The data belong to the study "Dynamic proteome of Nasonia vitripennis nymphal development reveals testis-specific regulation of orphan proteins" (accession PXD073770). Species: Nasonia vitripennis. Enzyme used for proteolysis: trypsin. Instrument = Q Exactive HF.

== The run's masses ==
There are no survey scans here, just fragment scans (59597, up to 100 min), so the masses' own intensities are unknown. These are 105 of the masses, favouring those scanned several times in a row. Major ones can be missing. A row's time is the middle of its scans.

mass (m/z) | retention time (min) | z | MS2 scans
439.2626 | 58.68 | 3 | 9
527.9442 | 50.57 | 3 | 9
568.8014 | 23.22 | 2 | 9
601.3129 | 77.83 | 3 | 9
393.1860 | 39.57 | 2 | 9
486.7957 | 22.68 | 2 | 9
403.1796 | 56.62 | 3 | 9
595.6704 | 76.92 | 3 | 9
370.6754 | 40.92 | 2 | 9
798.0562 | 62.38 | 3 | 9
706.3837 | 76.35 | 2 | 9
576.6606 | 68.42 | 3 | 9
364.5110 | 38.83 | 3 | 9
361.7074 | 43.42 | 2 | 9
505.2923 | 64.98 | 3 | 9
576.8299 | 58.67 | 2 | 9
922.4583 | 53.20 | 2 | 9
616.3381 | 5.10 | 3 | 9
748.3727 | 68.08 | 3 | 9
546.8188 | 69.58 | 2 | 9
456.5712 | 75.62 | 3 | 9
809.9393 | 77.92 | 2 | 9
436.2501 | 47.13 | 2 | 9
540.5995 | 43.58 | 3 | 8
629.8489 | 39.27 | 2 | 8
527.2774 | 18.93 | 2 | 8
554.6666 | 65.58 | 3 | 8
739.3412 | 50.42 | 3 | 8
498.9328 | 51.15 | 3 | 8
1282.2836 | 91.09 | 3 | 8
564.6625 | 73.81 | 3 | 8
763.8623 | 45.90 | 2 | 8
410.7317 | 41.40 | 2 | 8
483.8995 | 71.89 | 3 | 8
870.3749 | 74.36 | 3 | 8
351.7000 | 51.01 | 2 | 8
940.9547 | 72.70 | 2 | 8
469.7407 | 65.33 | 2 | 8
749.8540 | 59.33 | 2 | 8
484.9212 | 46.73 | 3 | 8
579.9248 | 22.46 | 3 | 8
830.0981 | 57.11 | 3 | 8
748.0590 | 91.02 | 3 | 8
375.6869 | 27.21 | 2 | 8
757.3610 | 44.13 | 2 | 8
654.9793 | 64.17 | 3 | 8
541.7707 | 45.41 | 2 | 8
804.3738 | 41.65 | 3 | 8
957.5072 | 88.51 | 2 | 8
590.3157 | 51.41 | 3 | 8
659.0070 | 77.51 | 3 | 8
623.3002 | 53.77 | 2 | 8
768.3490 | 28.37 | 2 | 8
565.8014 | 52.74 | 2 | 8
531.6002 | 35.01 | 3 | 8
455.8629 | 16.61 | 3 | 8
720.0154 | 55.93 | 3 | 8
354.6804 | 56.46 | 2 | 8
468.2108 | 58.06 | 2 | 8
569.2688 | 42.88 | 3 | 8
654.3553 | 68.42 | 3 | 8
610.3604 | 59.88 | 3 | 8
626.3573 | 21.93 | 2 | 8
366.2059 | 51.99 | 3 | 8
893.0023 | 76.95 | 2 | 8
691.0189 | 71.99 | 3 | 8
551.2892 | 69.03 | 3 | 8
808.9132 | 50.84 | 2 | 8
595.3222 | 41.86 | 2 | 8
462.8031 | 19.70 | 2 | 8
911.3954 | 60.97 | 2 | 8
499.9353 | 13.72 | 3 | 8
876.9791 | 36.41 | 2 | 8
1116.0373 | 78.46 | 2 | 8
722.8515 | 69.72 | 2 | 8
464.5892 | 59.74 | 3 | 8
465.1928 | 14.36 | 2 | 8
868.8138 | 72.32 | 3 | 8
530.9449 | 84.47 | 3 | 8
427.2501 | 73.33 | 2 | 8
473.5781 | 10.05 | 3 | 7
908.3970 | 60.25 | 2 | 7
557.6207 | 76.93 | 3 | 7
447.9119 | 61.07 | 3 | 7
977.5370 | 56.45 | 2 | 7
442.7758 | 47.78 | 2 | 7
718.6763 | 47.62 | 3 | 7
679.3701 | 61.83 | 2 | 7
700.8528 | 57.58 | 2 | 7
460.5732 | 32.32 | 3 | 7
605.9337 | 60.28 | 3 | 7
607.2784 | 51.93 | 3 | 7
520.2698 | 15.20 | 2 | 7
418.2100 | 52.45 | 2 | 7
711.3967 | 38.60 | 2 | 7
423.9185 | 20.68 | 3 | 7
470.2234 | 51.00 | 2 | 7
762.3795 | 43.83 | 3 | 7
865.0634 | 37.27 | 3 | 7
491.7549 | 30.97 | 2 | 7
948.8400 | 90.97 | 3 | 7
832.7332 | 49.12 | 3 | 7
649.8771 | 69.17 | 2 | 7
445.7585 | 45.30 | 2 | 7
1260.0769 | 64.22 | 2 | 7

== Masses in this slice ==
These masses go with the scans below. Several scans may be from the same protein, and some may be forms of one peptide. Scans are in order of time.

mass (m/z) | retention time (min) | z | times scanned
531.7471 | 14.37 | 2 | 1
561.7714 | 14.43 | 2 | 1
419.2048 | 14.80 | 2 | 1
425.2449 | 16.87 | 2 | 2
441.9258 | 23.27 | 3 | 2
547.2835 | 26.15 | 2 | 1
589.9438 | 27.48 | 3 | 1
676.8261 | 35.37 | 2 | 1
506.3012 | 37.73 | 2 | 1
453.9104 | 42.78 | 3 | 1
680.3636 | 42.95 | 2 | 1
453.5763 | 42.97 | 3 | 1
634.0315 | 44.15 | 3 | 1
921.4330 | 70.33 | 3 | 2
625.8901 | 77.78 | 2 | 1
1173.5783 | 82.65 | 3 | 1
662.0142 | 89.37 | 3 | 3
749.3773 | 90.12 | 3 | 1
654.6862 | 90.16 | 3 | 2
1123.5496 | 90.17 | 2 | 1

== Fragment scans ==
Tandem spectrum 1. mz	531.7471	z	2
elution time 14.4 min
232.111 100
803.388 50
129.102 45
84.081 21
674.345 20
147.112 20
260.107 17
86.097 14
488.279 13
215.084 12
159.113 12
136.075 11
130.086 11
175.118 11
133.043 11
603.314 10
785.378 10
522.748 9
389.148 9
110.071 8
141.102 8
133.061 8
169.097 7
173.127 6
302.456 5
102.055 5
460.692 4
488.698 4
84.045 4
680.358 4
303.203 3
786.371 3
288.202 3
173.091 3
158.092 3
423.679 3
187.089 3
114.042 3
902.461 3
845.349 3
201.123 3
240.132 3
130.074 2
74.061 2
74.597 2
Plausible peptides:
1. C[Carbamidomethyl]VEADGQGVK - confident
Protein: Polypeptide N-acetylgalactosaminyltransferase (100118765, A0A7M7G3H9)
Peak labels:
232.111 100 [a_2]
803.388 50 [y_8]
129.102 45 [y_1-H2O]
84.081 21 [immonium K-NH3]
674.345 20 [y_7]
147.112 20 [y_1]
260.107 17 [b_2]
86.097 14 [unknown]
488.279 13 [y_5]
215.084 12 [unknown]
159.113 12 [unknown]
136.075 11 [unknown]
130.086 11 [y_1-NH3]
175.118 11 [unknown]
133.043 11 [a_1]
603.314 10 [y_6]
785.378 10 [y_8-H2O]
522.748 9 [precursor-H2O^2+]
389.148 9 [b_3]
110.071 8 [unknown]
141.102 8 [unknown]
133.061 8 [unknown]
169.097 7 [unknown]
173.127 6 [unknown]
302.456 5 [unknown]
102.055 5 [immonium E]
460.692 4 [unknown]
488.698 4 [unknown]
84.045 4 [immonium E-H2O]
680.358 4 [unknown]
303.203 3 [y_3]
786.371 3 [y_8-NH3]
288.202 3 [unknown]
173.091 3 [unknown]
158.092 3 [unknown]
423.679 3 [unknown]
187.089 3 [unknown]
114.042 3 [unknown]
902.461 3 [y_9]
845.349 3 [unknown]
201.123 3 [unknown]
240.132 3 [unknown]
130.074 2 [unknown]
74.061 2 [unknown]
74.597 2 [unknown]

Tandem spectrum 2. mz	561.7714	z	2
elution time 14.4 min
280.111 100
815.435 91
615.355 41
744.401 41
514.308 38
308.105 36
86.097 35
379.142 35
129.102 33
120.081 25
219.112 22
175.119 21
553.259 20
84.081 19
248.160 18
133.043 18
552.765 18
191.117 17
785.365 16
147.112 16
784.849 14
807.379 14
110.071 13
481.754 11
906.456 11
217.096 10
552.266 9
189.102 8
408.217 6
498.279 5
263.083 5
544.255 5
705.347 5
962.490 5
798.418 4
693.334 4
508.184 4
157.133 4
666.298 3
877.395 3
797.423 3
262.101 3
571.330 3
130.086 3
Plausible peptides:
1. C[Carbamidomethyl]FAETPNKR - confident
Protein: Tr-type G domain-containing protein (A0A7M7Q893)
Peak labels:
280.111 100 [a_2]
815.435 91 [y_7]
615.355 41 [y_5]
744.401 41 [y_6]
514.308 38 [y_4]
308.105 36 [b_2]
86.097 35 [unknown]
379.142 35 [b_3]
129.102 33 [unknown]
120.081 25 [immonium F]
219.112 22 [internal FA]
175.119 21 [y_1]
553.259 20 [precursor-NH3^2+]
84.081 19 [immonium K-NH3]
248.160 18 [unknown]
133.043 18 [a_1]
552.765 18 [precursor-H2O^2+]
191.117 17 [internal FA-CO]
785.365 16 [unknown]
147.112 16 [unknown]
784.849 14 [unknown]
807.379 14 [unknown]
110.071 13 [unknown]
481.754 11 [y_8^2+]
906.456 11 [unknown]
217.096 10 [unknown]
552.266 9 [unknown]
189.102 8 [unknown]
408.217 6 [y_7^2+]
498.279 5 [unknown]
263.083 5 [unknown]
544.255 5 [unknown]
705.347 5 [unknown]
962.490 5 [unknown]
798.418 4 [unknown]
693.334 4 [unknown]
508.184 4 [b_4]
157.133 4 [unknown]
666.298 3 [unknown]
877.395 3 [unknown]
797.423 3 [y_7-H2O]
262.101 3 [unknown]
571.330 3 [unknown]
130.086 3 [unknown]

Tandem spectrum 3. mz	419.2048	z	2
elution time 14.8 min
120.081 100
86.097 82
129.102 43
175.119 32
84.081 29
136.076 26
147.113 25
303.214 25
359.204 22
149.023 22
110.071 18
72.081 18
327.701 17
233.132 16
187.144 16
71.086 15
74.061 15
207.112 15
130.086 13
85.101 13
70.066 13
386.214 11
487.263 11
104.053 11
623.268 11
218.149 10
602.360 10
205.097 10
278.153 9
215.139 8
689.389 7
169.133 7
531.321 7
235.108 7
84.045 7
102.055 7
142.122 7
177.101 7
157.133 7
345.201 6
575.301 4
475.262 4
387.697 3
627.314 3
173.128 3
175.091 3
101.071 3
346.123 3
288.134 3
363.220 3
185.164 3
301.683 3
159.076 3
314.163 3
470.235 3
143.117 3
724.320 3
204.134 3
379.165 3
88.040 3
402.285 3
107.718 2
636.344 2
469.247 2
Plausible peptides:
1. LTSEEMK - tentative
Protein: Tr-type G domain-containing protein (A0A7M7Q893), if the peptide is right
Peak labels:
120.081 100 [unknown]
86.097 82 [immonium L/I]
129.102 43 [y_1-H2O]
175.119 32 [unknown]
84.081 29 [immonium K-NH3]
136.076 26 [unknown]
147.113 25 [y_1]
303.214 25 [unknown]
359.204 22 [unknown]
149.023 22 [unknown]
110.071 18 [unknown]
72.081 18 [unknown]
327.701 17 [unknown]
233.132 16 [unknown]
187.144 16 [a_2]
71.086 15 [unknown]
74.061 15 [immonium T]
207.112 15 [unknown]
130.086 13 [y_1-NH3]
85.101 13 [unknown]
70.066 13 [unknown]
386.214 11 [unknown]
487.263 11 [unknown]
104.053 11 [immonium M]
623.268 11 [y_5]
218.149 10 [unknown]
602.360 10 [unknown]
205.097 10 [unknown]
278.153 9 [y_2]
215.139 8 [b_2]
689.389 7 [unknown]
169.133 7 [unknown]
531.321 7 [unknown]
235.108 7 [unknown]
84.045 7 [immonium E-H2O]
102.055 7 [immonium E]
142.122 7 [unknown]
177.101 7 [unknown]
157.133 7 [unknown]
345.201 6 [unknown]
575.301 4 [unknown]
475.262 4 [unknown]
387.697 3 [unknown]
627.314 3 [unknown]
173.128 3 [unknown]
175.091 3 [unknown]
101.071 3 [unknown]
346.123 3 [internal SEE]
288.134 3 [unknown]
363.220 3 [unknown]
185.164 3 [unknown]
301.683 3 [unknown]
159.076 3 [unknown]
314.163 3 [unknown]
470.235 3 [unknown]
143.117 3 [unknown]
724.320 3 [y_6]
204.134 3 [unknown]
379.165 3 [unknown]
88.040 3 [unknown]
402.285 3 [unknown]
107.718 2 [unknown]
636.344 2 [unknown]
469.247 2 [unknown]

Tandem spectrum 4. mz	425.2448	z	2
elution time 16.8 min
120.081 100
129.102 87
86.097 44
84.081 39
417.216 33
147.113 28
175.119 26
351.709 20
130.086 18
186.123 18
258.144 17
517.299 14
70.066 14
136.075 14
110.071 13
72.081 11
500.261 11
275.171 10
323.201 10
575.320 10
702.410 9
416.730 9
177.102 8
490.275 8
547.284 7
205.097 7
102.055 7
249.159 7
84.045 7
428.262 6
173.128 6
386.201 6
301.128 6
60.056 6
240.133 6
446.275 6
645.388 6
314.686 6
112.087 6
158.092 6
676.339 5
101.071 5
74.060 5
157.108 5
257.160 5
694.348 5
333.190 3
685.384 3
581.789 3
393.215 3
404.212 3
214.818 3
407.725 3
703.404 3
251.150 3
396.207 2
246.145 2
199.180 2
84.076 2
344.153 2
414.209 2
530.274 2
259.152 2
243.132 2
Plausible peptides:
1. GFKIEQK - tentative
2. GFIKEQK - doubtful
Peak labels (first sequence):
120.081 100 [immonium F]
129.102 87 [y_1-H2O]
86.097 44 [immonium L/I]
84.081 39 [immonium K-NH3]
417.216 33 [unknown]
147.113 28 [y_1]
175.119 26 [unknown]
351.709 20 [unknown]
130.086 18 [y_1-NH3]
186.123 18 [unknown]
258.144 17 [y_2-NH3]
517.299 14 [y_4]
70.066 14 [unknown]
136.075 14 [unknown]
110.071 13 [unknown]
72.081 11 [unknown]
500.261 11 [unknown]
275.171 10 [y_2]
323.201 10 [y_5^2+]
575.320 10 [b_5]
702.410 9 [unknown]
416.730 9 [precursor-NH3^2+]
177.102 8 [a_2]
490.275 8 [unknown]
547.284 7 [unknown]
205.097 7 [b_2]
102.055 7 [immonium E]
249.159 7 [unknown]
84.045 7 [immonium E-H2O]
428.262 6 [b_4-H2O]
173.128 6 [unknown]
386.201 6 [y_3-H2O]
301.128 6 [unknown]
60.056 6 [unknown]
240.133 6 [unknown]
446.275 6 [b_4]
645.388 6 [y_5]
314.686 6 [y_5-NH3^2+]
112.087 6 [unknown]
158.092 6 [unknown]
676.339 5 [unknown]
101.071 5 [immonium Q]
74.060 5 [unknown]
157.108 5 [unknown]
257.160 5 [y_2-H2O]
694.348 5 [unknown]
333.190 3 [b_3]
685.384 3 [unknown]
581.789 3 [unknown]
393.215 3 [unknown]
404.212 3 [y_3]
214.818 3 [unknown]
407.725 3 [unknown]
703.404 3 [unknown]
251.150 3 [unknown]
396.207 2 [unknown]
246.145 2 [unknown]
199.180 2 [unknown]
84.076 2 [unknown]
344.153 2 [unknown]
414.209 2 [unknown]
530.274 2 [unknown]
259.152 2 [y_4^2+]
243.132 2 [internal IE]

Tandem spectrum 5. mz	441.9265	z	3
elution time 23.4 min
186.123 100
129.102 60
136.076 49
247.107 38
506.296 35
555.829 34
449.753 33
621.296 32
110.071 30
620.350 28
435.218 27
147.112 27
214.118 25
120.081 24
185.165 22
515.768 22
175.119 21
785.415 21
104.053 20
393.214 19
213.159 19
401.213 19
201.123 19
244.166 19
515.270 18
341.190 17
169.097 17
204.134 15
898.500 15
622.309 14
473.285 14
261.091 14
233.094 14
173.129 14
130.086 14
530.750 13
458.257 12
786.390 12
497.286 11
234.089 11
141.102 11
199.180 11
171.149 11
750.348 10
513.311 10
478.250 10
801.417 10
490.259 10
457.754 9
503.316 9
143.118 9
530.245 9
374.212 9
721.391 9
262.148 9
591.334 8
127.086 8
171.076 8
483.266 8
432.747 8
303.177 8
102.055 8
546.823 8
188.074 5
Plausible peptides:
1. NVVLLGHLHHGK - confident
Protein: Tr-type G domain-containing protein (A0A7M7Q893)
Peak labels:
186.123 100 [a_2]
129.102 60 [y_1-H2O]
136.076 49 [unknown]
247.107 38 [unknown]
506.296 35 [y_9^2+]
555.829 34 [y_10^2+]
449.753 33 [y_8^2+]
621.296 32 [unknown]
110.071 30 [immonium H]
620.350 28 [unknown]
435.218 27 [unknown]
147.112 27 [y_1]
214.118 25 [b_2]
120.081 24 [unknown]
185.165 22 [unknown]
515.768 22 [unknown]
175.119 21 [unknown]
785.415 21 [y_7]
104.053 20 [unknown]
393.214 19 [y_7^2+]
213.159 19 [unknown]
401.213 19 [unknown]
201.123 19 [unknown]
244.166 19 [unknown]
515.270 18 [unknown]
341.190 17 [y_3]
169.097 17 [unknown]
204.134 15 [y_2]
898.500 15 [y_8]
622.309 14 [unknown]
473.285 14 [unknown]
261.091 14 [unknown]
233.094 14 [unknown]
173.129 14 [unknown]
130.086 14 [y_1-NH3]
530.750 13 [unknown]
458.257 12 [unknown]
786.390 12 [unknown]
497.286 11 [unknown]
234.089 11 [unknown]
141.102 11 [unknown]
199.180 11 [unknown]
171.149 11 [unknown]
750.348 10 [unknown]
513.311 10 [unknown]
478.250 10 [y_4]
801.417 10 [unknown]
490.259 10 [unknown]
457.754 9 [unknown]
503.316 9 [unknown]
143.118 9 [unknown]
530.245 9 [unknown]
374.212 9 [unknown]
721.391 9 [unknown]
262.148 9 [unknown]
591.334 8 [y_5]
127.086 8 [unknown]
171.076 8 [unknown]
483.266 8 [unknown]
432.747 8 [unknown]
303.177 8 [unknown]
102.055 8 [unknown]
546.823 8 [unknown]
188.074 5 [unknown]

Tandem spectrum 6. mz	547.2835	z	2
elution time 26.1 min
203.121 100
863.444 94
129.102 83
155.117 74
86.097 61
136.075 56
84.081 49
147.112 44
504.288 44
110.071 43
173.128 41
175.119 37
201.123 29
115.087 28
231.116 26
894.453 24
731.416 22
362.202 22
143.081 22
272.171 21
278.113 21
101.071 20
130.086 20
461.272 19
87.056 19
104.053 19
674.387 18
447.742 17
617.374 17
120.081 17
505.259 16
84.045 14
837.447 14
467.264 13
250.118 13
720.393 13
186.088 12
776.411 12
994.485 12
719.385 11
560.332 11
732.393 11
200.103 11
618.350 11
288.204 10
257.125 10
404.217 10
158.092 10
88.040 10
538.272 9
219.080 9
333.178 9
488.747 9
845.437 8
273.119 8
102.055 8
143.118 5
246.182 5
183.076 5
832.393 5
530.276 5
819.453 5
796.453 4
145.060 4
Plausible peptides:
1. VMSGTLTAGEK - confident
Protein: Tr-type G domain-containing protein (A0A7M7Q893)
Peak labels:
203.121 100 [a_2]
863.444 94 [y_9]
129.102 83 [y_1-H2O]
155.117 74 [unknown]
86.097 61 [immonium L/I]
136.075 56 [unknown]
84.081 49 [immonium K-NH3]
147.112 44 [y_1]
504.288 44 [unknown]
110.071 43 [unknown]
173.128 41 [unknown]
175.119 37 [unknown]
201.123 29 [unknown]
115.087 28 [unknown]
231.116 26 [b_2]
894.453 24 [unknown]
731.416 22 [unknown]
362.202 22 [unknown]
143.081 22 [unknown]
272.171 21 [unknown]
278.113 21 [unknown]
101.071 20 [unknown]
130.086 20 [y_1-NH3]
461.272 19 [unknown]
87.056 19 [unknown]
104.053 19 [immonium M]
674.387 18 [unknown]
447.742 17 [unknown]
617.374 17 [unknown]
120.081 17 [unknown]
505.259 16 [y_5]
84.045 14 [immonium E-H2O]
837.447 14 [unknown]
467.264 13 [unknown]
250.118 13 [unknown]
720.393 13 [unknown]
186.088 12 [unknown]
776.411 12 [y_8]
994.485 12 [y_10]
719.385 11 [y_7]
560.332 11 [unknown]
732.393 11 [unknown]
200.103 11 [unknown]
618.350 11 [y_6]
288.204 10 [unknown]
257.125 10 [unknown]
404.217 10 [y_4]
158.092 10 [unknown]
88.040 10 [unknown]
538.272 9 [precursor-H2O^2+]
219.080 9 [unknown]
333.178 9 [y_3]
488.747 9 [y_10-H2O^2+]
845.437 8 [y_9-H2O]
273.119 8 [unknown]
102.055 8 [immonium E]
143.118 5 [unknown]
246.182 5 [unknown]
183.076 5 [unknown]
832.393 5 [unknown]
530.276 5 [unknown]
819.453 5 [unknown]
796.453 4 [unknown]
145.060 4 [unknown]

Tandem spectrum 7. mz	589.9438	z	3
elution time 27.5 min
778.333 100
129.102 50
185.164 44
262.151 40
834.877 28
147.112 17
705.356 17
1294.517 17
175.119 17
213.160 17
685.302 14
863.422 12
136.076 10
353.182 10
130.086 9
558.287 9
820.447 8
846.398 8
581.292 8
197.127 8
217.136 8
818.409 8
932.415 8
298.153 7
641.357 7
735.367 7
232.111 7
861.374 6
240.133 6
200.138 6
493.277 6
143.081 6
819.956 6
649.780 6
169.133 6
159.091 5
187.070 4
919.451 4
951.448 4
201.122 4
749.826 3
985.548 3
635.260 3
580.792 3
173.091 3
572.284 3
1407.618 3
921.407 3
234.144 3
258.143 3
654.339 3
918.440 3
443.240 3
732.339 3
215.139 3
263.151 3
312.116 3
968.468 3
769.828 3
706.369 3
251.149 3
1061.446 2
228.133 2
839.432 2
Plausible peptides:
1. VLGEAYTRQDEEDSR - confident
Protein: Tr-type G domain-containing protein (A0A7M7Q893)
Peak labels:
778.333 100 [y_13^2+]
129.102 50 [unknown]
185.164 44 [a_2]
262.151 40 [y_2]
834.877 28 [y_14^2+]
147.112 17 [unknown]
705.356 17 [unknown]
1294.517 17 [unknown]
175.119 17 [y_1]
213.160 17 [b_2]
685.302 14 [y_11^2+]
863.422 12 [unknown]
136.076 10 [immonium Y]
353.182 10 [unknown]
130.086 9 [unknown]
558.287 9 [unknown]
820.447 8 [unknown]
846.398 8 [unknown]
581.292 8 [unknown]
197.127 8 [unknown]
217.136 8 [unknown]
818.409 8 [unknown]
932.415 8 [unknown]
298.153 7 [unknown]
641.357 7 [unknown]
735.367 7 [unknown]
232.111 7 [unknown]
861.374 6 [unknown]
240.133 6 [unknown]
200.138 6 [unknown]
493.277 6 [unknown]
143.081 6 [unknown]
819.956 6 [unknown]
649.780 6 [y_10^2+]
169.133 6 [unknown]
159.091 5 [unknown]
187.070 4 [internal GE]
919.451 4 [unknown]
951.448 4 [unknown]
201.122 4 [unknown]
749.826 3 [y_12^2+]
985.548 3 [unknown]
635.260 3 [y_5]
580.792 3 [unknown]
173.091 3 [unknown]
572.284 3 [unknown]
1407.618 3 [unknown]
921.407 3 [unknown]
234.144 3 [unknown]
258.143 3 [unknown]
654.339 3 [unknown]
918.440 3 [unknown]
443.240 3 [unknown]
732.339 3 [unknown]
215.139 3 [unknown]
263.151 3 [unknown]
312.116 3 [unknown]
968.468 3 [unknown]
769.828 3 [y_13-NH3^2+]
706.369 3 [unknown]
251.149 3 [unknown]
1061.446 2 [unknown]
228.133 2 [unknown]
839.432 2 [unknown]

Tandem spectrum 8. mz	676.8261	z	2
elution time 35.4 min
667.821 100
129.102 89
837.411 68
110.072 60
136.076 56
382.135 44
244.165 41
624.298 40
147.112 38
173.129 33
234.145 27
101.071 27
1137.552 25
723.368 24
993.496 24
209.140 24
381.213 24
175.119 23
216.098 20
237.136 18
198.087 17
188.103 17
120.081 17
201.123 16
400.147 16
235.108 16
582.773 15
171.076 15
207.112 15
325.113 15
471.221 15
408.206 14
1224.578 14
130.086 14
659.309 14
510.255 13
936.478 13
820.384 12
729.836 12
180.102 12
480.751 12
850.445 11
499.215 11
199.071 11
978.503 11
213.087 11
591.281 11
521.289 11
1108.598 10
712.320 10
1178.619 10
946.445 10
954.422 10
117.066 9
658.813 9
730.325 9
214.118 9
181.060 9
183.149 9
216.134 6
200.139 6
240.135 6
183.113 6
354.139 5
Plausible peptides:
1. QSGSGVNVNEFSK - confident
Protein: Tr-type G domain-containing protein (A0A7M7Q893)
Peak labels:
667.821 100 [precursor-H2O^2+]
129.102 89 [y_1-H2O]
837.411 68 [y_7]
110.072 60 [unknown]
136.076 56 [unknown]
382.135 44 [unknown]
244.165 41 [unknown]
624.298 40 [y_5]
147.112 38 [y_1]
173.129 33 [unknown]
234.145 27 [y_2]
101.071 27 [a_1]
1137.552 25 [y_11]
723.368 24 [y_6]
993.496 24 [y_9]
209.140 24 [unknown]
381.213 24 [y_3]
175.119 23 [unknown]
216.098 20 [b_2]
237.136 18 [unknown]
198.087 17 [b_2-H2O]
188.103 17 [a_2]
120.081 17 [immonium F]
201.123 16 [unknown]
400.147 16 [b_5-NH3]
235.108 16 [internal FS]
582.773 15 [unknown]
171.076 15 [unknown]
207.112 15 [internal FS-CO]
325.113 15 [unknown]
471.221 15 [unknown]
408.206 14 [unknown]
1224.578 14 [y_12]
130.086 14 [y_1-NH3]
659.309 14 [unknown]
510.255 13 [y_4]
936.478 13 [y_8]
820.384 12 [y_7-NH3]
729.836 12 [unknown]
180.102 12 [unknown]
480.751 12 [unknown]
850.445 11 [unknown]
499.215 11 [b_6-NH3]
199.071 11 [b_2-NH3]
978.503 11 [unknown]
213.087 11 [unknown]
591.281 11 [unknown]
521.289 11 [unknown]
1108.598 10 [unknown]
712.320 10 [b_8-NH3]
1178.619 10 [unknown]
946.445 10 [unknown]
954.422 10 [b_10-H2O]
117.066 9 [unknown]
658.813 9 [unknown]
730.325 9 [unknown]
214.118 9 [internal VN]
181.060 9 [unknown]
183.149 9 [unknown]
216.134 6 [y_2-H2O]
200.139 6 [unknown]
240.135 6 [unknown]
183.113 6 [unknown]
354.139 5 [unknown]

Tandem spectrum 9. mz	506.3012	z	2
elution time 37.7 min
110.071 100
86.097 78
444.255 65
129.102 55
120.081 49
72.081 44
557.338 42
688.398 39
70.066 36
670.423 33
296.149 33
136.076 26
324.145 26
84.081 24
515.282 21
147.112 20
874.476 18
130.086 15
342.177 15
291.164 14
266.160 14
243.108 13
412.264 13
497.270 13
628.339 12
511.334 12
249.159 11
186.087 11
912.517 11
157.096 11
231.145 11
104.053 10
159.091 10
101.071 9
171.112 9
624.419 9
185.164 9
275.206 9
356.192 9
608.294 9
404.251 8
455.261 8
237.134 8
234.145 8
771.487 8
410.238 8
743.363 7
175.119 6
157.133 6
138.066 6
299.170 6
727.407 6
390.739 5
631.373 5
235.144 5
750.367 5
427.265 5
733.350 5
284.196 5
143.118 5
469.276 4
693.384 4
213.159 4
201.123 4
Plausible peptides:
1. VGGQIIPTAR - confident
Protein: Tr-type G domain-containing protein (A0A7M7Q893)
Peak labels:
110.071 100 [unknown]
86.097 78 [immonium L/I]
444.255 65 [y_4]
129.102 55 [a_2]
120.081 49 [unknown]
72.081 44 [immonium V]
557.338 42 [y_5]
688.398 39 [unknown]
70.066 36 [immonium P]
670.423 33 [y_6]
296.149 33 [unknown]
136.076 26 [unknown]
324.145 26 [unknown]
84.081 24 [unknown]
515.282 21 [unknown]
147.112 20 [unknown]
874.476 18 [unknown]
130.086 15 [unknown]
342.177 15 [b_4]
291.164 14 [unknown]
266.160 14 [unknown]
243.108 13 [internal GGQ]
412.264 13 [unknown]
497.270 13 [unknown]
628.339 12 [unknown]
511.334 12 [unknown]
249.159 11 [unknown]
186.087 11 [unknown]
912.517 11 [y_9]
157.096 11 [b_2]
231.145 11 [unknown]
104.053 10 [unknown]
159.091 10 [unknown]
101.071 9 [immonium Q]
171.112 9 [unknown]
624.419 9 [unknown]
185.164 9 [unknown]
275.206 9 [unknown]
356.192 9 [internal GGQI]
608.294 9 [unknown]
404.251 8 [unknown]
455.261 8 [b_5]
237.134 8 [unknown]
234.145 8 [unknown]
771.487 8 [unknown]
410.238 8 [unknown]
743.363 7 [unknown]
175.119 6 [y_1]
157.133 6 [unknown]
138.066 6 [unknown]
299.170 6 [internal GQI]
727.407 6 [unknown]
390.739 5 [y_7-H2O^2+]
631.373 5 [unknown]
235.144 5 [unknown]
750.367 5 [unknown]
427.265 5 [a_5]
733.350 5 [unknown]
284.196 5 [unknown]
143.118 5 [unknown]
469.276 4 [unknown]
693.384 4 [unknown]
213.159 4 [unknown]
201.123 4 [unknown]
Probably mixed in: HWGGGLLGSK, 2+, precursor 506.27. Ions: 147.112 is y_1; 234.145 is y_2; 291.164 is y_3; 324.145 is b_2; 404.251 is y_4; 608.294 is b_6; 631.373 is y_7; 688.398 is y_8; 874.476 is y_9

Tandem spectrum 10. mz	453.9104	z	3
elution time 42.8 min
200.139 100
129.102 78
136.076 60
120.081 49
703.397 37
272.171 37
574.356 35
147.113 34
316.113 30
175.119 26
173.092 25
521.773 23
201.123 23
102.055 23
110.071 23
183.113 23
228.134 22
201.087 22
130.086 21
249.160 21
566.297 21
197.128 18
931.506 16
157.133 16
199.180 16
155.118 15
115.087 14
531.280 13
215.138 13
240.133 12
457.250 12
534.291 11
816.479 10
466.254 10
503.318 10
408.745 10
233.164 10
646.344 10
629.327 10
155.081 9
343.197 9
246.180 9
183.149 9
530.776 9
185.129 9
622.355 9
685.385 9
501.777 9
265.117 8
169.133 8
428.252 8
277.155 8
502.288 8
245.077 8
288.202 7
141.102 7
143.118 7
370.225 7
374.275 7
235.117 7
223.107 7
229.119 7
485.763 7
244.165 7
Plausible peptides:
1. NLAEDIEAEKVK selected as M+1 - confident
Protein: Tr-type G domain-containing protein (A0A7M7Q893)
Peak labels:
200.139 100 [a_2]
129.102 78 [y_1-H2O]
136.076 60 [unknown]
120.081 49 [unknown]
703.397 37 [y_6]
272.171 37 [unknown]
574.356 35 [y_5]
147.113 34 [y_1]
316.113 30 [internal AED]
175.119 26 [unknown]
173.092 25 [unknown]
521.773 23 [y_9-H2O^2+]
201.123 23 [unknown]
102.055 23 [immonium E]
110.071 23 [unknown]
183.113 23 [unknown]
228.134 22 [b_2]
201.087 22 [unknown]
130.086 21 [y_1-NH3]
249.160 21 [unknown]
566.297 21 [y_10^2+]
197.128 18 [unknown]
931.506 16 [y_8]
157.133 16 [unknown]
199.180 16 [unknown]
155.118 15 [unknown]
115.087 14 [unknown]
531.280 13 [y_9^2+ isotope]
215.138 13 [unknown]
240.133 12 [unknown]
457.250 12 [y_8-H2O^2+]
534.291 11 [unknown]
816.479 10 [y_7]
466.254 10 [y_8^2+]
503.318 10 [y_4]
408.745 10 [y_7^2+]
233.164 10 [unknown]
646.344 10 [unknown]
629.327 10 [unknown]
155.081 9 [unknown]
343.197 9 [y_6-H2O^2+]
246.180 9 [y_2]
183.149 9 [unknown]
530.776 9 [y_9^2+]
185.129 9 [unknown]
622.355 9 [unknown]
685.385 9 [y_6-H2O]
501.777 9 [unknown]
265.117 8 [unknown]
169.133 8 [unknown]
428.252 8 [internal AEKV]
277.155 8 [unknown]
502.288 8 [unknown]
245.077 8 [unknown]
288.202 7 [unknown]
141.102 7 [unknown]
143.118 7 [unknown]
370.225 7 [unknown]
374.275 7 [y_3]
235.117 7 [unknown]
223.107 7 [unknown]
229.119 7 [unknown]
485.763 7 [unknown]
244.165 7 [unknown]

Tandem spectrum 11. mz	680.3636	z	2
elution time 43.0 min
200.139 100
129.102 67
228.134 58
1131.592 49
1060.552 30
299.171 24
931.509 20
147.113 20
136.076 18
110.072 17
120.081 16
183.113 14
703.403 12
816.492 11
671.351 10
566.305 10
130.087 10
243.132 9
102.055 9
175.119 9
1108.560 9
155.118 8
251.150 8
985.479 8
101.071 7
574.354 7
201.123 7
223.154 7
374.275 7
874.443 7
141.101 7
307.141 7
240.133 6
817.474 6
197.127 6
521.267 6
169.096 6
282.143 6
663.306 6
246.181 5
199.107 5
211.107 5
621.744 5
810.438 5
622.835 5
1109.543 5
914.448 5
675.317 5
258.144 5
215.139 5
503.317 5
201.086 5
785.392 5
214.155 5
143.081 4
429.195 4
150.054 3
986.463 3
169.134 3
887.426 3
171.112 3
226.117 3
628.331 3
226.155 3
Plausible peptides:
1. NLAEDIEAEKVK selected as M+1 - confident
Protein: Tr-type G domain-containing protein (A0A7M7Q893)
Peak labels:
200.139 100 [a_2]
129.102 67 [y_1-H2O]
228.134 58 [b_2]
1131.592 49 [y_10]
1060.552 30 [y_9]
299.171 24 [b_3]
931.509 20 [y_8]
147.113 20 [y_1]
136.076 18 [unknown]
110.072 17 [unknown]
120.081 16 [unknown]
183.113 14 [unknown]
703.403 12 [y_6]
816.492 11 [y_7]
671.351 10 [precursor-NH3^2+]
566.305 10 [y_10^2+]
130.087 10 [y_1-NH3]
243.132 9 [internal IE]
102.055 9 [immonium E]
175.119 9 [unknown]
1108.560 9 [unknown]
155.118 8 [unknown]
251.150 8 [unknown]
985.479 8 [unknown]
101.071 7 [unknown]
574.354 7 [y_5]
201.123 7 [unknown]
223.154 7 [unknown]
374.275 7 [y_3]
874.443 7 [unknown]
141.101 7 [unknown]
307.141 7 [unknown]
240.133 6 [internal EK-H2O]
817.474 6 [unknown]
197.127 6 [unknown]
521.267 6 [unknown]
169.096 6 [unknown]
282.143 6 [b_3-NH3]
663.306 6 [unknown]
246.181 5 [y_2]
199.107 5 [unknown]
211.107 5 [b_2-NH3]
621.744 5 [unknown]
810.438 5 [unknown]
622.835 5 [y_11^2+]
1109.543 5 [unknown]
914.448 5 [unknown]
675.317 5 [unknown]
258.144 5 [internal EK]
215.139 5 [internal IE-CO]
503.317 5 [y_4]
201.086 5 [internal AE]
785.392 5 [unknown]
214.155 5 [unknown]
143.081 4 [unknown]
429.195 4 [internal LAED]
150.054 3 [unknown]
986.463 3 [unknown]
169.134 3 [unknown]
887.426 3 [unknown]
171.112 3 [unknown]
226.117 3 [unknown]
628.331 3 [unknown]
226.155 3 [unknown]

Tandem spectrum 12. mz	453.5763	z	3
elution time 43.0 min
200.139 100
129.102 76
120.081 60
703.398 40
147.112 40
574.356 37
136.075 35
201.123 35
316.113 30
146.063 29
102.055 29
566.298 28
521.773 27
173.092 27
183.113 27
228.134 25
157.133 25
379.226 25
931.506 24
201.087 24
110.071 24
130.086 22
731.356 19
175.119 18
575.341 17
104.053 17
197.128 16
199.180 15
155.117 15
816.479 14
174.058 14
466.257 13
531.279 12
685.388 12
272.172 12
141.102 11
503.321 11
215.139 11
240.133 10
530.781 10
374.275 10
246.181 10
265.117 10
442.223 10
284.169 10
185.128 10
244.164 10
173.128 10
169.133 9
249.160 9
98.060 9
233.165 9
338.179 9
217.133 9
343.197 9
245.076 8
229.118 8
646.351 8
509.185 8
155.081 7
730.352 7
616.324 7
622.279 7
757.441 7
Plausible peptides:
1. NLAEDIEAEKVK - confident
Protein: Tr-type G domain-containing protein (A0A7M7Q893)
Peak labels:
200.139 100 [a_2]
129.102 76 [y_1-H2O]
120.081 60 [unknown]
703.398 40 [y_6]
147.112 40 [y_1]
574.356 37 [y_5]
136.075 35 [unknown]
201.123 35 [unknown]
316.113 30 [internal AED]
146.063 29 [unknown]
102.055 29 [immonium E]
566.298 28 [y_10^2+]
521.773 27 [y_9-H2O^2+]
173.092 27 [unknown]
183.113 27 [unknown]
228.134 25 [b_2]
157.133 25 [unknown]
379.226 25 [unknown]
931.506 24 [y_8]
201.087 24 [unknown]
110.071 24 [unknown]
130.086 22 [y_1-NH3]
731.356 19 [unknown]
175.119 18 [unknown]
575.341 17 [unknown]
104.053 17 [unknown]
197.128 16 [unknown]
199.180 15 [unknown]
155.117 15 [unknown]
816.479 14 [y_7]
174.058 14 [unknown]
466.257 13 [y_8^2+]
531.279 12 [y_9^2+ isotope]
685.388 12 [y_6-H2O]
272.172 12 [unknown]
141.102 11 [unknown]
503.321 11 [y_4]
215.139 11 [unknown]
240.133 10 [unknown]
530.781 10 [y_9^2+]
374.275 10 [y_3]
246.181 10 [y_2]
265.117 10 [unknown]
442.223 10 [unknown]
284.169 10 [unknown]
185.128 10 [unknown]
244.164 10 [unknown]
173.128 10 [unknown]
169.133 9 [unknown]
249.160 9 [unknown]
98.060 9 [unknown]
233.165 9 [unknown]
338.179 9 [unknown]
217.133 9 [unknown]
343.197 9 [y_6-H2O^2+]
245.076 8 [unknown]
229.118 8 [unknown]
646.351 8 [unknown]
509.185 8 [unknown]
155.081 7 [unknown]
730.352 7 [unknown]
616.324 7 [unknown]
622.279 7 [unknown]
757.441 7 [unknown]

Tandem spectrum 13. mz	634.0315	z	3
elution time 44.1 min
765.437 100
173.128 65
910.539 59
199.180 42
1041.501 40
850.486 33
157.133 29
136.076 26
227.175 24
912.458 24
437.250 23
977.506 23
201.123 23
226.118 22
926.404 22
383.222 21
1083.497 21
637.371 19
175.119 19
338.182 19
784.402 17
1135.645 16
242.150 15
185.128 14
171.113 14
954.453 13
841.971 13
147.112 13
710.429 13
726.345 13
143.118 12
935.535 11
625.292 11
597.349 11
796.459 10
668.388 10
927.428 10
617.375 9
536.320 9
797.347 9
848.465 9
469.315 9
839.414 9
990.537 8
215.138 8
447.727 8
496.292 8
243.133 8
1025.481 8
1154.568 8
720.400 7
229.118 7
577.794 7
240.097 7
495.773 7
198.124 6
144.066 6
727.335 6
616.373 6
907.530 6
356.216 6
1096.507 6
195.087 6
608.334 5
Plausible peptides:
1. SITIRPLEPQPATHLAR - fairly confident
Protein: Tr-type G domain-containing protein (A0A7M7Q893)
Peak labels:
765.437 100 [y_7]
173.128 65 [a_2]
910.539 59 [b_8]
199.180 42 [unknown]
1041.501 40 [unknown]
850.486 33 [y_15^2+]
157.133 29 [unknown]
136.076 26 [unknown]
227.175 24 [unknown]
912.458 24 [unknown]
437.250 23 [unknown]
977.506 23 [unknown]
201.123 23 [b_2]
226.118 22 [unknown]
926.404 22 [unknown]
383.222 21 [y_7^2+]
1083.497 21 [unknown]
637.371 19 [unknown]
175.119 19 [y_1]
338.182 19 [unknown]
784.402 17 [unknown]
1135.645 16 [b_10]
242.150 15 [unknown]
185.128 14 [unknown]
171.113 14 [unknown]
954.453 13 [unknown]
841.971 13 [y_15-NH3^2+]
147.112 13 [unknown]
710.429 13 [unknown]
726.345 13 [unknown]
143.118 12 [unknown]
935.535 11 [unknown]
625.292 11 [unknown]
597.349 11 [y_5]
796.459 10 [unknown]
668.388 10 [y_6]
927.428 10 [unknown]
617.375 9 [unknown]
536.320 9 [unknown]
797.347 9 [unknown]
848.465 9 [unknown]
469.315 9 [unknown]
839.414 9 [unknown]
990.537 8 [y_9]
215.138 8 [unknown]
447.727 8 [unknown]
496.292 8 [y_4]
243.133 8 [unknown]
1025.481 8 [unknown]
1154.568 8 [unknown]
720.400 7 [unknown]
229.118 7 [unknown]
577.794 7 [unknown]
240.097 7 [unknown]
495.773 7 [y_9^2+]
198.124 6 [unknown]
144.066 6 [unknown]
727.335 6 [unknown]
616.373 6 [unknown]
907.530 6 [unknown]
356.216 6 [unknown]
1096.507 6 [unknown]
195.087 6 [unknown]
608.334 5 [b_11-NH3^2+]
Probably mixed in: ILEQM[Oxidation]TVVYR, 2+, precursor 634.34. Ions: 227.175 is b_2; 338.182 is y_2; 356.216 is b_3; 437.250 is y_3; 536.320 is y_4; 637.371 is y_5; 784.402 is y_6; 912.458 is y_7; 1041.501 is y_8

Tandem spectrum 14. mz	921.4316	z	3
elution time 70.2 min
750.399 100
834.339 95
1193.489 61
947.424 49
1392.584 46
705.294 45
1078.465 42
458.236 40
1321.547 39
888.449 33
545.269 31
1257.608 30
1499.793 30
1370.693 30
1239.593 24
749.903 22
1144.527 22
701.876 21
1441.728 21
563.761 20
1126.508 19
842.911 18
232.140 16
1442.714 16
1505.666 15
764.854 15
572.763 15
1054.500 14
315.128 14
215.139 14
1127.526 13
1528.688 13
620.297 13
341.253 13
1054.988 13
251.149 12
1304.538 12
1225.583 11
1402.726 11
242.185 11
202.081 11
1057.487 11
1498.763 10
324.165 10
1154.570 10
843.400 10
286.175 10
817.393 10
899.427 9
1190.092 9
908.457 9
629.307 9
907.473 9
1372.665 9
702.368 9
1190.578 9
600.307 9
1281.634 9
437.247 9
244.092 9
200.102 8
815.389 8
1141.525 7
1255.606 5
Plausible peptides:
1. VSHIYSGPTDSLLAQDMIEC[Carbamidomethyl]SPEGR - confident
Protein: Tr-type G domain-containing protein (A0A7M7Q893)
Peak labels:
750.399 100 [unknown]
834.339 95 [y_7]
1193.489 61 [y_10]
947.424 49 [y_8]
1392.584 46 [y_12]
705.294 45 [y_6]
1078.465 42 [y_9]
458.236 40 [y_4]
1321.547 39 [y_11]
888.449 33 [unknown]
545.269 31 [y_5]
1257.608 30 [b_12]
1499.793 30 [unknown]
1370.693 30 [b_13]
1239.593 24 [b_12-H2O]
749.903 22 [unknown]
1144.527 22 [b_11]
701.876 21 [unknown]
1441.728 21 [b_14]
563.761 20 [b_11-H2O^2+]
1126.508 19 [b_11-H2O]
842.911 18 [b_16^2+]
232.140 16 [y_2]
1442.714 16 [unknown]
1505.666 15 [y_13]
764.854 15 [unknown]
572.763 15 [b_11^2+]
1054.500 14 [unknown]
315.128 14 [internal AQD]
215.139 14 [unknown]
1127.526 13 [unknown]
1528.688 13 [unknown]
620.297 13 [b_12-H2O^2+]
341.253 13 [unknown]
1054.988 13 [unknown]
251.149 12 [internal HI]
1304.538 12 [unknown]
1225.583 11 [unknown]
1402.726 11 [unknown]
242.185 11 [unknown]
202.081 11 [unknown]
1057.487 11 [b_10]
1498.763 10 [unknown]
324.165 10 [b_3]
1154.570 10 [unknown]
843.400 10 [unknown]
286.175 10 [unknown]
817.393 10 [unknown]
899.427 9 [b_17-H2O^2+]
1190.092 9 [unknown]
908.457 9 [unknown]
629.307 9 [b_12^2+]
907.473 9 [unknown]
1372.665 9 [unknown]
702.368 9 [unknown]
1190.578 9 [unknown]
600.307 9 [b_5]
1281.634 9 [unknown]
437.247 9 [b_4]
244.092 9 [internal QD]
200.102 8 [internal AQ]
815.389 8 [unknown]
1141.525 7 [unknown]
1255.606 5 [unknown]

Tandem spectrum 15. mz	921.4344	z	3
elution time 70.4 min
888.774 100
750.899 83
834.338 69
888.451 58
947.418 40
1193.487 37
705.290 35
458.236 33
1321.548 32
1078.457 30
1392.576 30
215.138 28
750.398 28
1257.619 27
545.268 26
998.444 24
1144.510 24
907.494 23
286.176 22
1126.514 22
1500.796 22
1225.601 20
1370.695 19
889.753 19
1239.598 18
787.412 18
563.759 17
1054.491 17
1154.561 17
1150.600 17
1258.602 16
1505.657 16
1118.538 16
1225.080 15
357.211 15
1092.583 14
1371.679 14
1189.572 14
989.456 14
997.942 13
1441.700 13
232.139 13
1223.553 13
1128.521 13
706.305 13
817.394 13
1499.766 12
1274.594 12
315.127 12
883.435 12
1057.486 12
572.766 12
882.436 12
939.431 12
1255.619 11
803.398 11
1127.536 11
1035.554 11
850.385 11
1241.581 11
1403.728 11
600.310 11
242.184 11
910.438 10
The same precursor as scan 14 and at about the same time. Shared peaks include scan 14's y_6, y_7, y_8, y_9, y_10, y_11, y_12 and y_13.
Plausible peptides:
1. VSHIYSGPTDSLLAQDMIEC[Carbamidomethyl]SPEGR - confident
Protein: Tr-type G domain-containing protein (A0A7M7Q893)
Peak labels:
888.774 100 [unknown]
750.899 83 [unknown]
834.338 69 [y_7]
888.451 58 [unknown]
947.418 40 [y_8]
1193.487 37 [y_10]
705.290 35 [y_6]
458.236 33 [y_4]
1321.548 32 [y_11]
1078.457 30 [y_9]
1392.576 30 [y_12]
215.138 28 [unknown]
750.398 28 [unknown]
1257.619 27 [b_12]
545.268 26 [y_5]
998.444 24 [unknown]
1144.510 24 [b_11]
907.494 23 [unknown]
286.176 22 [unknown]
1126.514 22 [b_11-H2O]
1500.796 22 [unknown]
1225.601 20 [unknown]
1370.695 19 [b_13]
889.753 19 [unknown]
1239.598 18 [b_12-H2O]
787.412 18 [unknown]
563.759 17 [b_11-H2O^2+]
1054.491 17 [unknown]
1154.561 17 [unknown]
1150.600 17 [unknown]
1258.602 16 [unknown]
1505.657 16 [y_13]
1118.538 16 [unknown]
1225.080 15 [unknown]
357.211 15 [unknown]
1092.583 14 [unknown]
1371.679 14 [unknown]
1189.572 14 [unknown]
989.456 14 [unknown]
997.942 13 [unknown]
1441.700 13 [b_14]
232.139 13 [y_2]
1223.553 13 [unknown]
1128.521 13 [unknown]
706.305 13 [unknown]
817.394 13 [unknown]
1499.766 12 [unknown]
1274.594 12 [unknown]
315.127 12 [internal AQD]
883.435 12 [unknown]
1057.486 12 [b_10]
572.766 12 [b_11^2+]
882.436 12 [unknown]
939.431 12 [unknown]
1255.619 11 [unknown]
803.398 11 [unknown]
1127.536 11 [unknown]
1035.554 11 [unknown]
850.385 11 [unknown]
1241.581 11 [unknown]
1403.728 11 [unknown]
600.310 11 [b_5]
242.184 11 [unknown]
910.438 10 [unknown]

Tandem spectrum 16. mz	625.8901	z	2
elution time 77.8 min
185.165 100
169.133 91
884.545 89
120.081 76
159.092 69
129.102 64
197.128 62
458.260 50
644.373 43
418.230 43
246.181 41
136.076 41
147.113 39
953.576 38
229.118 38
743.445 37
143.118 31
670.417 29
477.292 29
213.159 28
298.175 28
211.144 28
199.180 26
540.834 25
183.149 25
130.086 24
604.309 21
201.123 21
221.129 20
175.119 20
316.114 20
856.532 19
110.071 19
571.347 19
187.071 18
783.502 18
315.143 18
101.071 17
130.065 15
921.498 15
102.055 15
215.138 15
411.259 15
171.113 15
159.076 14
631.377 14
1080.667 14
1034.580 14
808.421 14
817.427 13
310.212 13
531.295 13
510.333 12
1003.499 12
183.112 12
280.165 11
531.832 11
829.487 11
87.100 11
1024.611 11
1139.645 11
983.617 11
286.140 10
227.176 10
Plausible peptides:
1. AVPVTLVLPDVK - confident
Protein: Tr-type G domain-containing protein (A0A7M7Q893)
Peak labels:
185.165 100 [unknown]
169.133 91 [unknown]
884.545 89 [y_8]
120.081 76 [unknown]
159.092 69 [unknown]
129.102 64 [y_1-H2O]
197.128 62 [unknown]
458.260 50 [y_4]
644.373 43 [unknown]
418.230 43 [unknown]
246.181 41 [y_2]
136.076 41 [unknown]
147.113 39 [y_1]
953.576 38 [unknown]
229.118 38 [unknown]
743.445 37 [unknown]
143.118 31 [a_2]
670.417 29 [y_6]
477.292 29 [unknown]
213.159 28 [unknown]
298.175 28 [internal PVT]
211.144 28 [unknown]
199.180 26 [unknown]
540.834 25 [y_10^2+]
183.149 25 [unknown]
130.086 24 [y_1-NH3]
604.309 21 [unknown]
201.123 21 [unknown]
221.129 20 [unknown]
175.119 20 [unknown]
316.114 20 [unknown]
856.532 19 [unknown]
110.071 19 [unknown]
571.347 19 [y_5]
187.071 18 [unknown]
783.502 18 [y_7]
315.143 18 [unknown]
101.071 17 [unknown]
130.065 15 [unknown]
921.498 15 [unknown]
102.055 15 [unknown]
215.138 15 [unknown]
411.259 15 [internal PVTL]
171.113 15 [b_2]
159.076 14 [unknown]
631.377 14 [unknown]
1080.667 14 [y_10]
1034.580 14 [unknown]
808.421 14 [unknown]
817.427 13 [unknown]
310.212 13 [internal VLP]
531.295 13 [unknown]
510.333 12 [unknown]
1003.499 12 [unknown]
183.112 12 [unknown]
280.165 11 [internal PVT-H2O]
531.832 11 [y_10-H2O^2+]
829.487 11 [unknown]
87.100 11 [unknown]
1024.611 11 [unknown]
1139.645 11 [unknown]
983.617 11 [y_9]
286.140 10 [unknown]
227.176 10 [unknown]
Probably mixed in: IDAPLVLDQLR, 2+, precursor 626.87. Ions: 175.119 is y_1; 229.118 is b_2; 644.373 is y_5; 743.445 is y_6; 953.576 is y_8; 1024.611 is y_9; 1139.645 is y_10

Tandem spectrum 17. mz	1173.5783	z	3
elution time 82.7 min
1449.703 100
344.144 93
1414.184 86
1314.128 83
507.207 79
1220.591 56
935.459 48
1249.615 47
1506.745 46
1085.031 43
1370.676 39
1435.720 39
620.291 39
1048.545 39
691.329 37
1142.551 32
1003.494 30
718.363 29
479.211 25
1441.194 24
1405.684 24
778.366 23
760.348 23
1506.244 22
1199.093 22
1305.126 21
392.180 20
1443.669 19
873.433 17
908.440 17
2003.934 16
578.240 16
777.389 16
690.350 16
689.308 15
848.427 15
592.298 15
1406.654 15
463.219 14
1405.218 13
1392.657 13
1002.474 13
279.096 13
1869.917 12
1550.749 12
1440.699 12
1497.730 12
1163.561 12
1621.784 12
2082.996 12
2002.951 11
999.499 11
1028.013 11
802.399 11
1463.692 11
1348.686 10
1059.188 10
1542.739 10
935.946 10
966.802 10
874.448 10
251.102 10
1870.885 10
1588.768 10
Plausible peptides: unknown

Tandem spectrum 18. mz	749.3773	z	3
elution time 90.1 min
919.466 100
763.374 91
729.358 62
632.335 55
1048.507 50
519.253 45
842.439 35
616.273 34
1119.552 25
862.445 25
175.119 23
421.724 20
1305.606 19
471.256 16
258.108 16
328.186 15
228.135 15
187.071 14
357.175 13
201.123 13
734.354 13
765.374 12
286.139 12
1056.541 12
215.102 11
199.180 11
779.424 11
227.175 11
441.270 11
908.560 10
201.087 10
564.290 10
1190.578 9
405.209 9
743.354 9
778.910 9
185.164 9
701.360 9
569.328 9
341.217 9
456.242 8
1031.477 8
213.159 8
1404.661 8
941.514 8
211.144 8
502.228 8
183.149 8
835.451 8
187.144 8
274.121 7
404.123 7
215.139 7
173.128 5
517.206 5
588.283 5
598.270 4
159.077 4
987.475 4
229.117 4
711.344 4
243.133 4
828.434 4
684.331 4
Plausible peptides:
1. LC[Carbamidomethyl]DGAVLLVDAAEGVMLNTER - confident
Protein: Tr-type G domain-containing protein (A0A7M7Q893)
Peak labels:
919.466 100 [y_8]
763.374 91 [y_6]
729.358 62 [b_7]
632.335 55 [y_5]
1048.507 50 [y_9]
519.253 45 [y_4]
842.439 35 [b_8]
616.273 34 [b_6]
1119.552 25 [y_10]
862.445 25 [y_7]
175.119 23 [y_1]
421.724 20 [unknown]
1305.606 19 [y_12]
471.256 16 [unknown]
258.108 16 [internal DAA]
328.186 15 [internal LVD]
228.135 15 [internal LN]
187.071 14 [internal DA]
357.175 13 [internal VDAA]
201.123 13 [unknown]
734.354 13 [unknown]
765.374 12 [unknown]
286.139 12 [internal VDA]
1056.541 12 [b_10]
215.102 11 [internal VD]
199.180 11 [internal LL-CO]
779.424 11 [unknown]
227.175 11 [internal LL]
441.270 11 [internal LLVD]
908.560 10 [unknown]
201.087 10 [internal AE]
564.290 10 [unknown]
1190.578 9 [y_11]
405.209 9 [y_3]
743.354 9 [unknown]
778.910 9 [unknown]
185.164 9 [internal VL-CO]
701.360 9 [a_7]
569.328 9 [unknown]
341.217 9 [internal GAVL]
456.242 8 [unknown]
1031.477 8 [y_9-NH3]
213.159 8 [internal VL]
1404.661 8 [unknown]
941.514 8 [b_9]
211.144 8 [unknown]
502.228 8 [y_4-NH3]
183.149 8 [unknown]
835.451 8 [unknown]
187.144 8 [unknown]
274.121 7 [b_2]
404.123 7 [internal C[Carbamidomethyl]DGA]
215.139 7 [unknown]
173.128 5 [unknown]
517.206 5 [b_5]
588.283 5 [a_6]
598.270 4 [b_6-H2O]
159.077 4 [internal DA-CO]
987.475 4 [unknown]
229.117 4 [unknown]
711.344 4 [b_7-H2O]
243.133 4 [unknown]
828.434 4 [unknown]
684.331 4 [unknown]

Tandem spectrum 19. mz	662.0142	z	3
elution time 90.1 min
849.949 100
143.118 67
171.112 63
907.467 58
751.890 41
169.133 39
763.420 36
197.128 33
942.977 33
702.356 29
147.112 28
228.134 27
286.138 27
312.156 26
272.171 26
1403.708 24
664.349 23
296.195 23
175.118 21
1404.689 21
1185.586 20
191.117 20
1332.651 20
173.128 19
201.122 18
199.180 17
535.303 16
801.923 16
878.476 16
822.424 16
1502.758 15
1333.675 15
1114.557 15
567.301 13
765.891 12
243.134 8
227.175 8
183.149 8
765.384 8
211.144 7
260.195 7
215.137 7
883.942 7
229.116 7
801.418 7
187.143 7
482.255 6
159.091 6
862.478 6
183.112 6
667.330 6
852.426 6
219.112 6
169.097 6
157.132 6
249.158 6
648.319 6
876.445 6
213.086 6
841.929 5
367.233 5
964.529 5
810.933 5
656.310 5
Plausible peptides:
1. VADPVVAFAETVVETSSLK plus a sodium ion in place of a proton (+21.982 Da), site not determined - fairly confident
Protein: Tr-type G domain-containing protein (A0A7M7Q893)
Peak labels:
849.949 100 [y_16^2+]
143.118 67 [a_2]
171.112 63 [b_2]
907.467 58 [y_17^2+]
751.890 41 [y_14^2+]
169.133 39 [internal PV-CO]
763.420 36 [y_7]
197.128 33 [internal PV]
942.977 33 [y_18^2+]
702.356 29 [y_13^2+]
147.112 28 [y_1]
228.134 27 [unknown]
286.138 27 [b_3]
312.156 26 [internal DPV]
272.171 26 [unknown]
1403.708 24 [y_13]
664.349 23 [y_6]
296.195 23 [internal PVV]
175.118 21 [unknown]
1404.689 21 [unknown]
1185.586 20 [y_11]
191.117 20 [internal AF-CO]
1332.651 20 [y_12]
173.128 19 [internal TV-CO]
201.122 18 [internal TV]
199.180 17 [unknown]
535.303 16 [y_5]
801.923 16 [unknown]
878.476 16 [unknown]
822.424 16 [unknown]
1502.758 15 [y_14]
1333.675 15 [unknown]
1114.557 15 [y_10]
567.301 13 [unknown]
765.891 12 [unknown]
243.134 8 [unknown]
227.175 8 [unknown]
183.149 8 [unknown]
765.384 8 [unknown]
211.144 7 [unknown]
260.195 7 [y_2]
215.137 7 [unknown]
883.942 7 [unknown]
229.116 7 [internal VE]
801.418 7 [y_15^2+]
187.143 7 [unknown]
482.255 6 [b_5]
159.091 6 [unknown]
862.478 6 [y_8]
183.112 6 [internal TV-H2O]
667.330 6 [unknown]
852.426 6 [unknown]
219.112 6 [internal AF]
169.097 6 [unknown]
157.132 6 [unknown]
249.158 6 [unknown]
648.319 6 [unknown]
876.445 6 [unknown]
213.086 6 [internal DP]
841.929 5 [unknown]
367.233 5 [internal PVVA]
964.529 5 [unknown]
810.933 5 [unknown]
656.310 5 [unknown]

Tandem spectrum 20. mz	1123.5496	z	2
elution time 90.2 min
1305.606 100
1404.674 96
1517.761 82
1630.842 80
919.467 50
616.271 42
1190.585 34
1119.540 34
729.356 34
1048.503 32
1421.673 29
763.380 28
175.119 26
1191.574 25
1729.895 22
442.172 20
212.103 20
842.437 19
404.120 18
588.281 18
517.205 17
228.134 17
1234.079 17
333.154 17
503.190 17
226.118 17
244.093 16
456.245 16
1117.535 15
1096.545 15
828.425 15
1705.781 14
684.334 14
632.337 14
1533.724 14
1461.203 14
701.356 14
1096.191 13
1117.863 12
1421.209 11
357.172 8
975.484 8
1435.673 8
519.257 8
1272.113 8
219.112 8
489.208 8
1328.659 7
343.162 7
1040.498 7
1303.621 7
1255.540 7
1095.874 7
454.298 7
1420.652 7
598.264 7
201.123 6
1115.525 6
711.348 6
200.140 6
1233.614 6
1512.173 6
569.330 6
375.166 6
Same neutral mass as scan 18, at another charge and at about the same time. The peaks in common include scan 18's y_4, y_5, y_6, y_8, y_9, y_10, y_11 and y_12.
Plausible peptides:
1. LC[Carbamidomethyl]DGAVLLVDAAEGVMLNTER - fairly confident
Protein: Tr-type G domain-containing protein (A0A7M7Q893)
Peak labels:
1305.606 100 [y_12]
1404.674 96 [y_13]
1517.761 82 [y_14]
1630.842 80 [y_15]
919.467 50 [y_8]
616.271 42 [b_6]
1190.585 34 [y_11]
1119.540 34 [y_10]
729.356 34 [b_7]
1048.503 32 [y_9]
1421.673 29 [unknown]
763.380 28 [y_6]
175.119 26 [y_1]
1191.574 25 [unknown]
1729.895 22 [y_16]
442.172 20 [unknown]
212.103 20 [unknown]
842.437 19 [b_8]
404.120 18 [internal C[Carbamidomethyl]DGA]
588.281 18 [a_6]
517.205 17 [b_5]
228.134 17 [internal LN]
1234.079 17 [unknown]
333.154 17 [unknown]
503.190 17 [unknown]
226.118 17 [unknown]
244.093 16 [internal DGA]
456.245 16 [unknown]
1117.535 15 [unknown]
1096.545 15 [unknown]
828.425 15 [unknown]
1705.781 14 [unknown]
684.334 14 [unknown]
632.337 14 [y_5]
1533.724 14 [unknown]
1461.203 14 [unknown]
701.356 14 [unknown]
1096.191 13 [unknown]
1117.863 12 [unknown]
1421.209 11 [unknown]
357.172 8 [unknown]
975.484 8 [unknown]
1435.673 8 [unknown]
519.257 8 [y_4]
1272.113 8 [unknown]
219.112 8 [unknown]
489.208 8 [a_5]
1328.659 7 [unknown]
343.162 7 [internal DGAV]
1040.498 7 [unknown]
1303.621 7 [unknown]
1255.540 7 [unknown]
1095.874 7 [unknown]
454.298 7 [unknown]
1420.652 7 [unknown]
598.264 7 [b_6-H2O]
201.123 6 [unknown]
1115.525 6 [unknown]
711.348 6 [b_7-H2O]
200.140 6 [internal LN-CO]
1233.614 6 [unknown]
1512.173 6 [unknown]
569.330 6 [unknown]
375.166 6 [unknown]

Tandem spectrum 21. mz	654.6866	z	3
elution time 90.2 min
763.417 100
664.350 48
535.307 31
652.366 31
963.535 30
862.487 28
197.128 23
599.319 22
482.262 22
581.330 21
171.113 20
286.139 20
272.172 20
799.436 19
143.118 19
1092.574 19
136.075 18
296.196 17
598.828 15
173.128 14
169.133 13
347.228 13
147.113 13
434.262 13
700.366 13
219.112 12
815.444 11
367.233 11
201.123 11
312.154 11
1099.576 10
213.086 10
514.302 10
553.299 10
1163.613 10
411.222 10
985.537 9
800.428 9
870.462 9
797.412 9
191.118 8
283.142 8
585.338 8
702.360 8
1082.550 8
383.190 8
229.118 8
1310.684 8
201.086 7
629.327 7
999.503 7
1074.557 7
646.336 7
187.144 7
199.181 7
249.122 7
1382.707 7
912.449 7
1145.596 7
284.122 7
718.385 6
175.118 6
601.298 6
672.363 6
Against scan 19, this peptide measures about 21.98 Da lighter. The peaks in common include scan 19's b_2, b_3, b_5, y_1, y_5, y_6, y_7 and y_8. Shifted by that mass: scan 19's y_10 to 1092.574, y_11 to 1163.613, y_12 to 1310.684.
Plausible peptides:
1. VADPVVAFAETVVETSSLK - confident
Protein: Tr-type G domain-containing protein (A0A7M7Q893)
Peak labels:
763.417 100 [y_7]
664.350 48 [y_6]
535.307 31 [y_5]
652.366 31 [b_7]
963.535 30 [y_9]
862.487 28 [y_8]
197.128 23 [internal PV]
599.319 22 [unknown]
482.262 22 [b_5]
581.330 21 [b_6]
171.113 20 [b_2]
286.139 20 [b_3]
272.172 20 [unknown]
799.436 19 [b_8]
143.118 19 [a_2]
1092.574 19 [y_10]
136.075 18 [unknown]
296.196 17 [internal PVV]
598.828 15 [unknown]
173.128 14 [internal TV-CO]
169.133 13 [internal PV-CO]
347.228 13 [y_3]
147.113 13 [y_1]
434.262 13 [y_4]
700.366 13 [unknown]
219.112 12 [internal AF]
815.444 11 [unknown]
367.233 11 [internal PVVA]
201.123 11 [internal TV]
312.154 11 [internal DPV]
1099.576 10 [unknown]
213.086 10 [internal DP]
514.302 10 [internal PVVAF]
553.299 10 [unknown]
1163.613 10 [y_11]
411.222 10 [internal DPVV]
985.537 9 [unknown]
800.428 9 [unknown]
870.462 9 [b_9]
797.412 9 [unknown]
191.118 8 [internal AF-CO]
283.142 8 [unknown]
585.338 8 [internal PVVAFA]
702.360 8 [unknown]
1082.550 8 [b_11-H2O]
383.190 8 [b_4]
229.118 8 [internal VE]
1310.684 8 [y_12]
201.086 7 [internal AE]
629.327 7 [unknown]
999.503 7 [unknown]
1074.557 7 [y_10-H2O]
646.336 7 [y_6-H2O]
187.144 7 [unknown]
199.181 7 [unknown]
249.122 7 [unknown]
1382.707 7 [unknown]
912.449 7 [unknown]
1145.596 7 [y_11-H2O]
284.122 7 [internal ADP]
718.385 6 [unknown]
175.118 6 [unknown]
601.298 6 [unknown]
672.363 6 [unknown]

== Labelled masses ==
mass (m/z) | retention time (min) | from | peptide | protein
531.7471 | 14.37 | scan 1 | C[Carbamidomethyl]VEADGQGVK | Polypeptide N-acetylgalactosaminyltransferase (A0A7M7G3H9)
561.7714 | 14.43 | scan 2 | C[Carbamidomethyl]FAETPNKR | Tr-type G domain-containing protein (A0A7M7Q893)
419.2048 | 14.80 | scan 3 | LTSEEMK (only a guess) | Tr-type G domain-containing protein (A0A7M7Q893), if the peptide is right
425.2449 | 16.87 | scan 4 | GFKIEQK (uncertain) | -
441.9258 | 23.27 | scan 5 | NVVLLGHLHHGK | Tr-type G domain-containing protein (A0A7M7Q893)
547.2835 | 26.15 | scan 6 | VMSGTLTAGEK | Tr-type G domain-containing protein (A0A7M7Q893)
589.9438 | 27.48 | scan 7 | VLGEAYTRQDEEDSR | Tr-type G domain-containing protein (A0A7M7Q893)
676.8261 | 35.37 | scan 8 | QSGSGVNVNEFSK | Tr-type G domain-containing protein (A0A7M7Q893)
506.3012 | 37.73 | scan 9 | VGGQIIPTAR | Tr-type G domain-containing protein (A0A7M7Q893)
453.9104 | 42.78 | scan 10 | NLAEDIEAEKVK selected as M+1 | Tr-type G domain-containing protein (A0A7M7Q893)
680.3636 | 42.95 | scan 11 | NLAEDIEAEKVK selected as M+1 | Tr-type G domain-containing protein (A0A7M7Q893)
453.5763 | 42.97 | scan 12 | NLAEDIEAEKVK | Tr-type G domain-containing protein (A0A7M7Q893)
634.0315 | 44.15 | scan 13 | SITIRPLEPQPATHLAR | Tr-type G domain-containing protein (A0A7M7Q893)
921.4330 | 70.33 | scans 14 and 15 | VSHIYSGPTDSLLAQDMIEC[Carbamidomethyl]SPEGR | Tr-type G domain-containing protein (A0A7M7Q893)
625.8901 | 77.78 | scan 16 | AVPVTLVLPDVK | Tr-type G domain-containing protein (A0A7M7Q893)
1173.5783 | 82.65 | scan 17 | unlabelled | -
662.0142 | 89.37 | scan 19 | VADPVVAFAETVVETSSLK + a sodium ion in place of a proton (+21.982 Da) (site open) | Tr-type G domain-containing protein (A0A7M7Q893)
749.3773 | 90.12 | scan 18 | LC[Carbamidomethyl]DGAVLLVDAAEGVMLNTER | Tr-type G domain-containing protein (A0A7M7Q893)
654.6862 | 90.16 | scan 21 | VADPVVAFAETVVETSSLK | Tr-type G domain-containing protein (A0A7M7Q893)
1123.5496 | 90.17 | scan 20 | LC[Carbamidomethyl]DGAVLLVDAAEGVMLNTER | Tr-type G domain-containing protein (A0A7M7Q893)

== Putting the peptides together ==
- Scans 2, 5, 6, 7, 8, 9, 10, 11, 12, 13, 14, 15, 16, 18, 19, 20 and 21: 12 peptides of Tr-type G domain-containing protein (A0A7M7Q893). These scans cover residues 136-147, 189-200, 227-247, 337-349, 457-481, 504-514, 517-531, 663-690, 703-714, 812-821 and 923-939 of its 980 residues. Scan 3 may belong here too.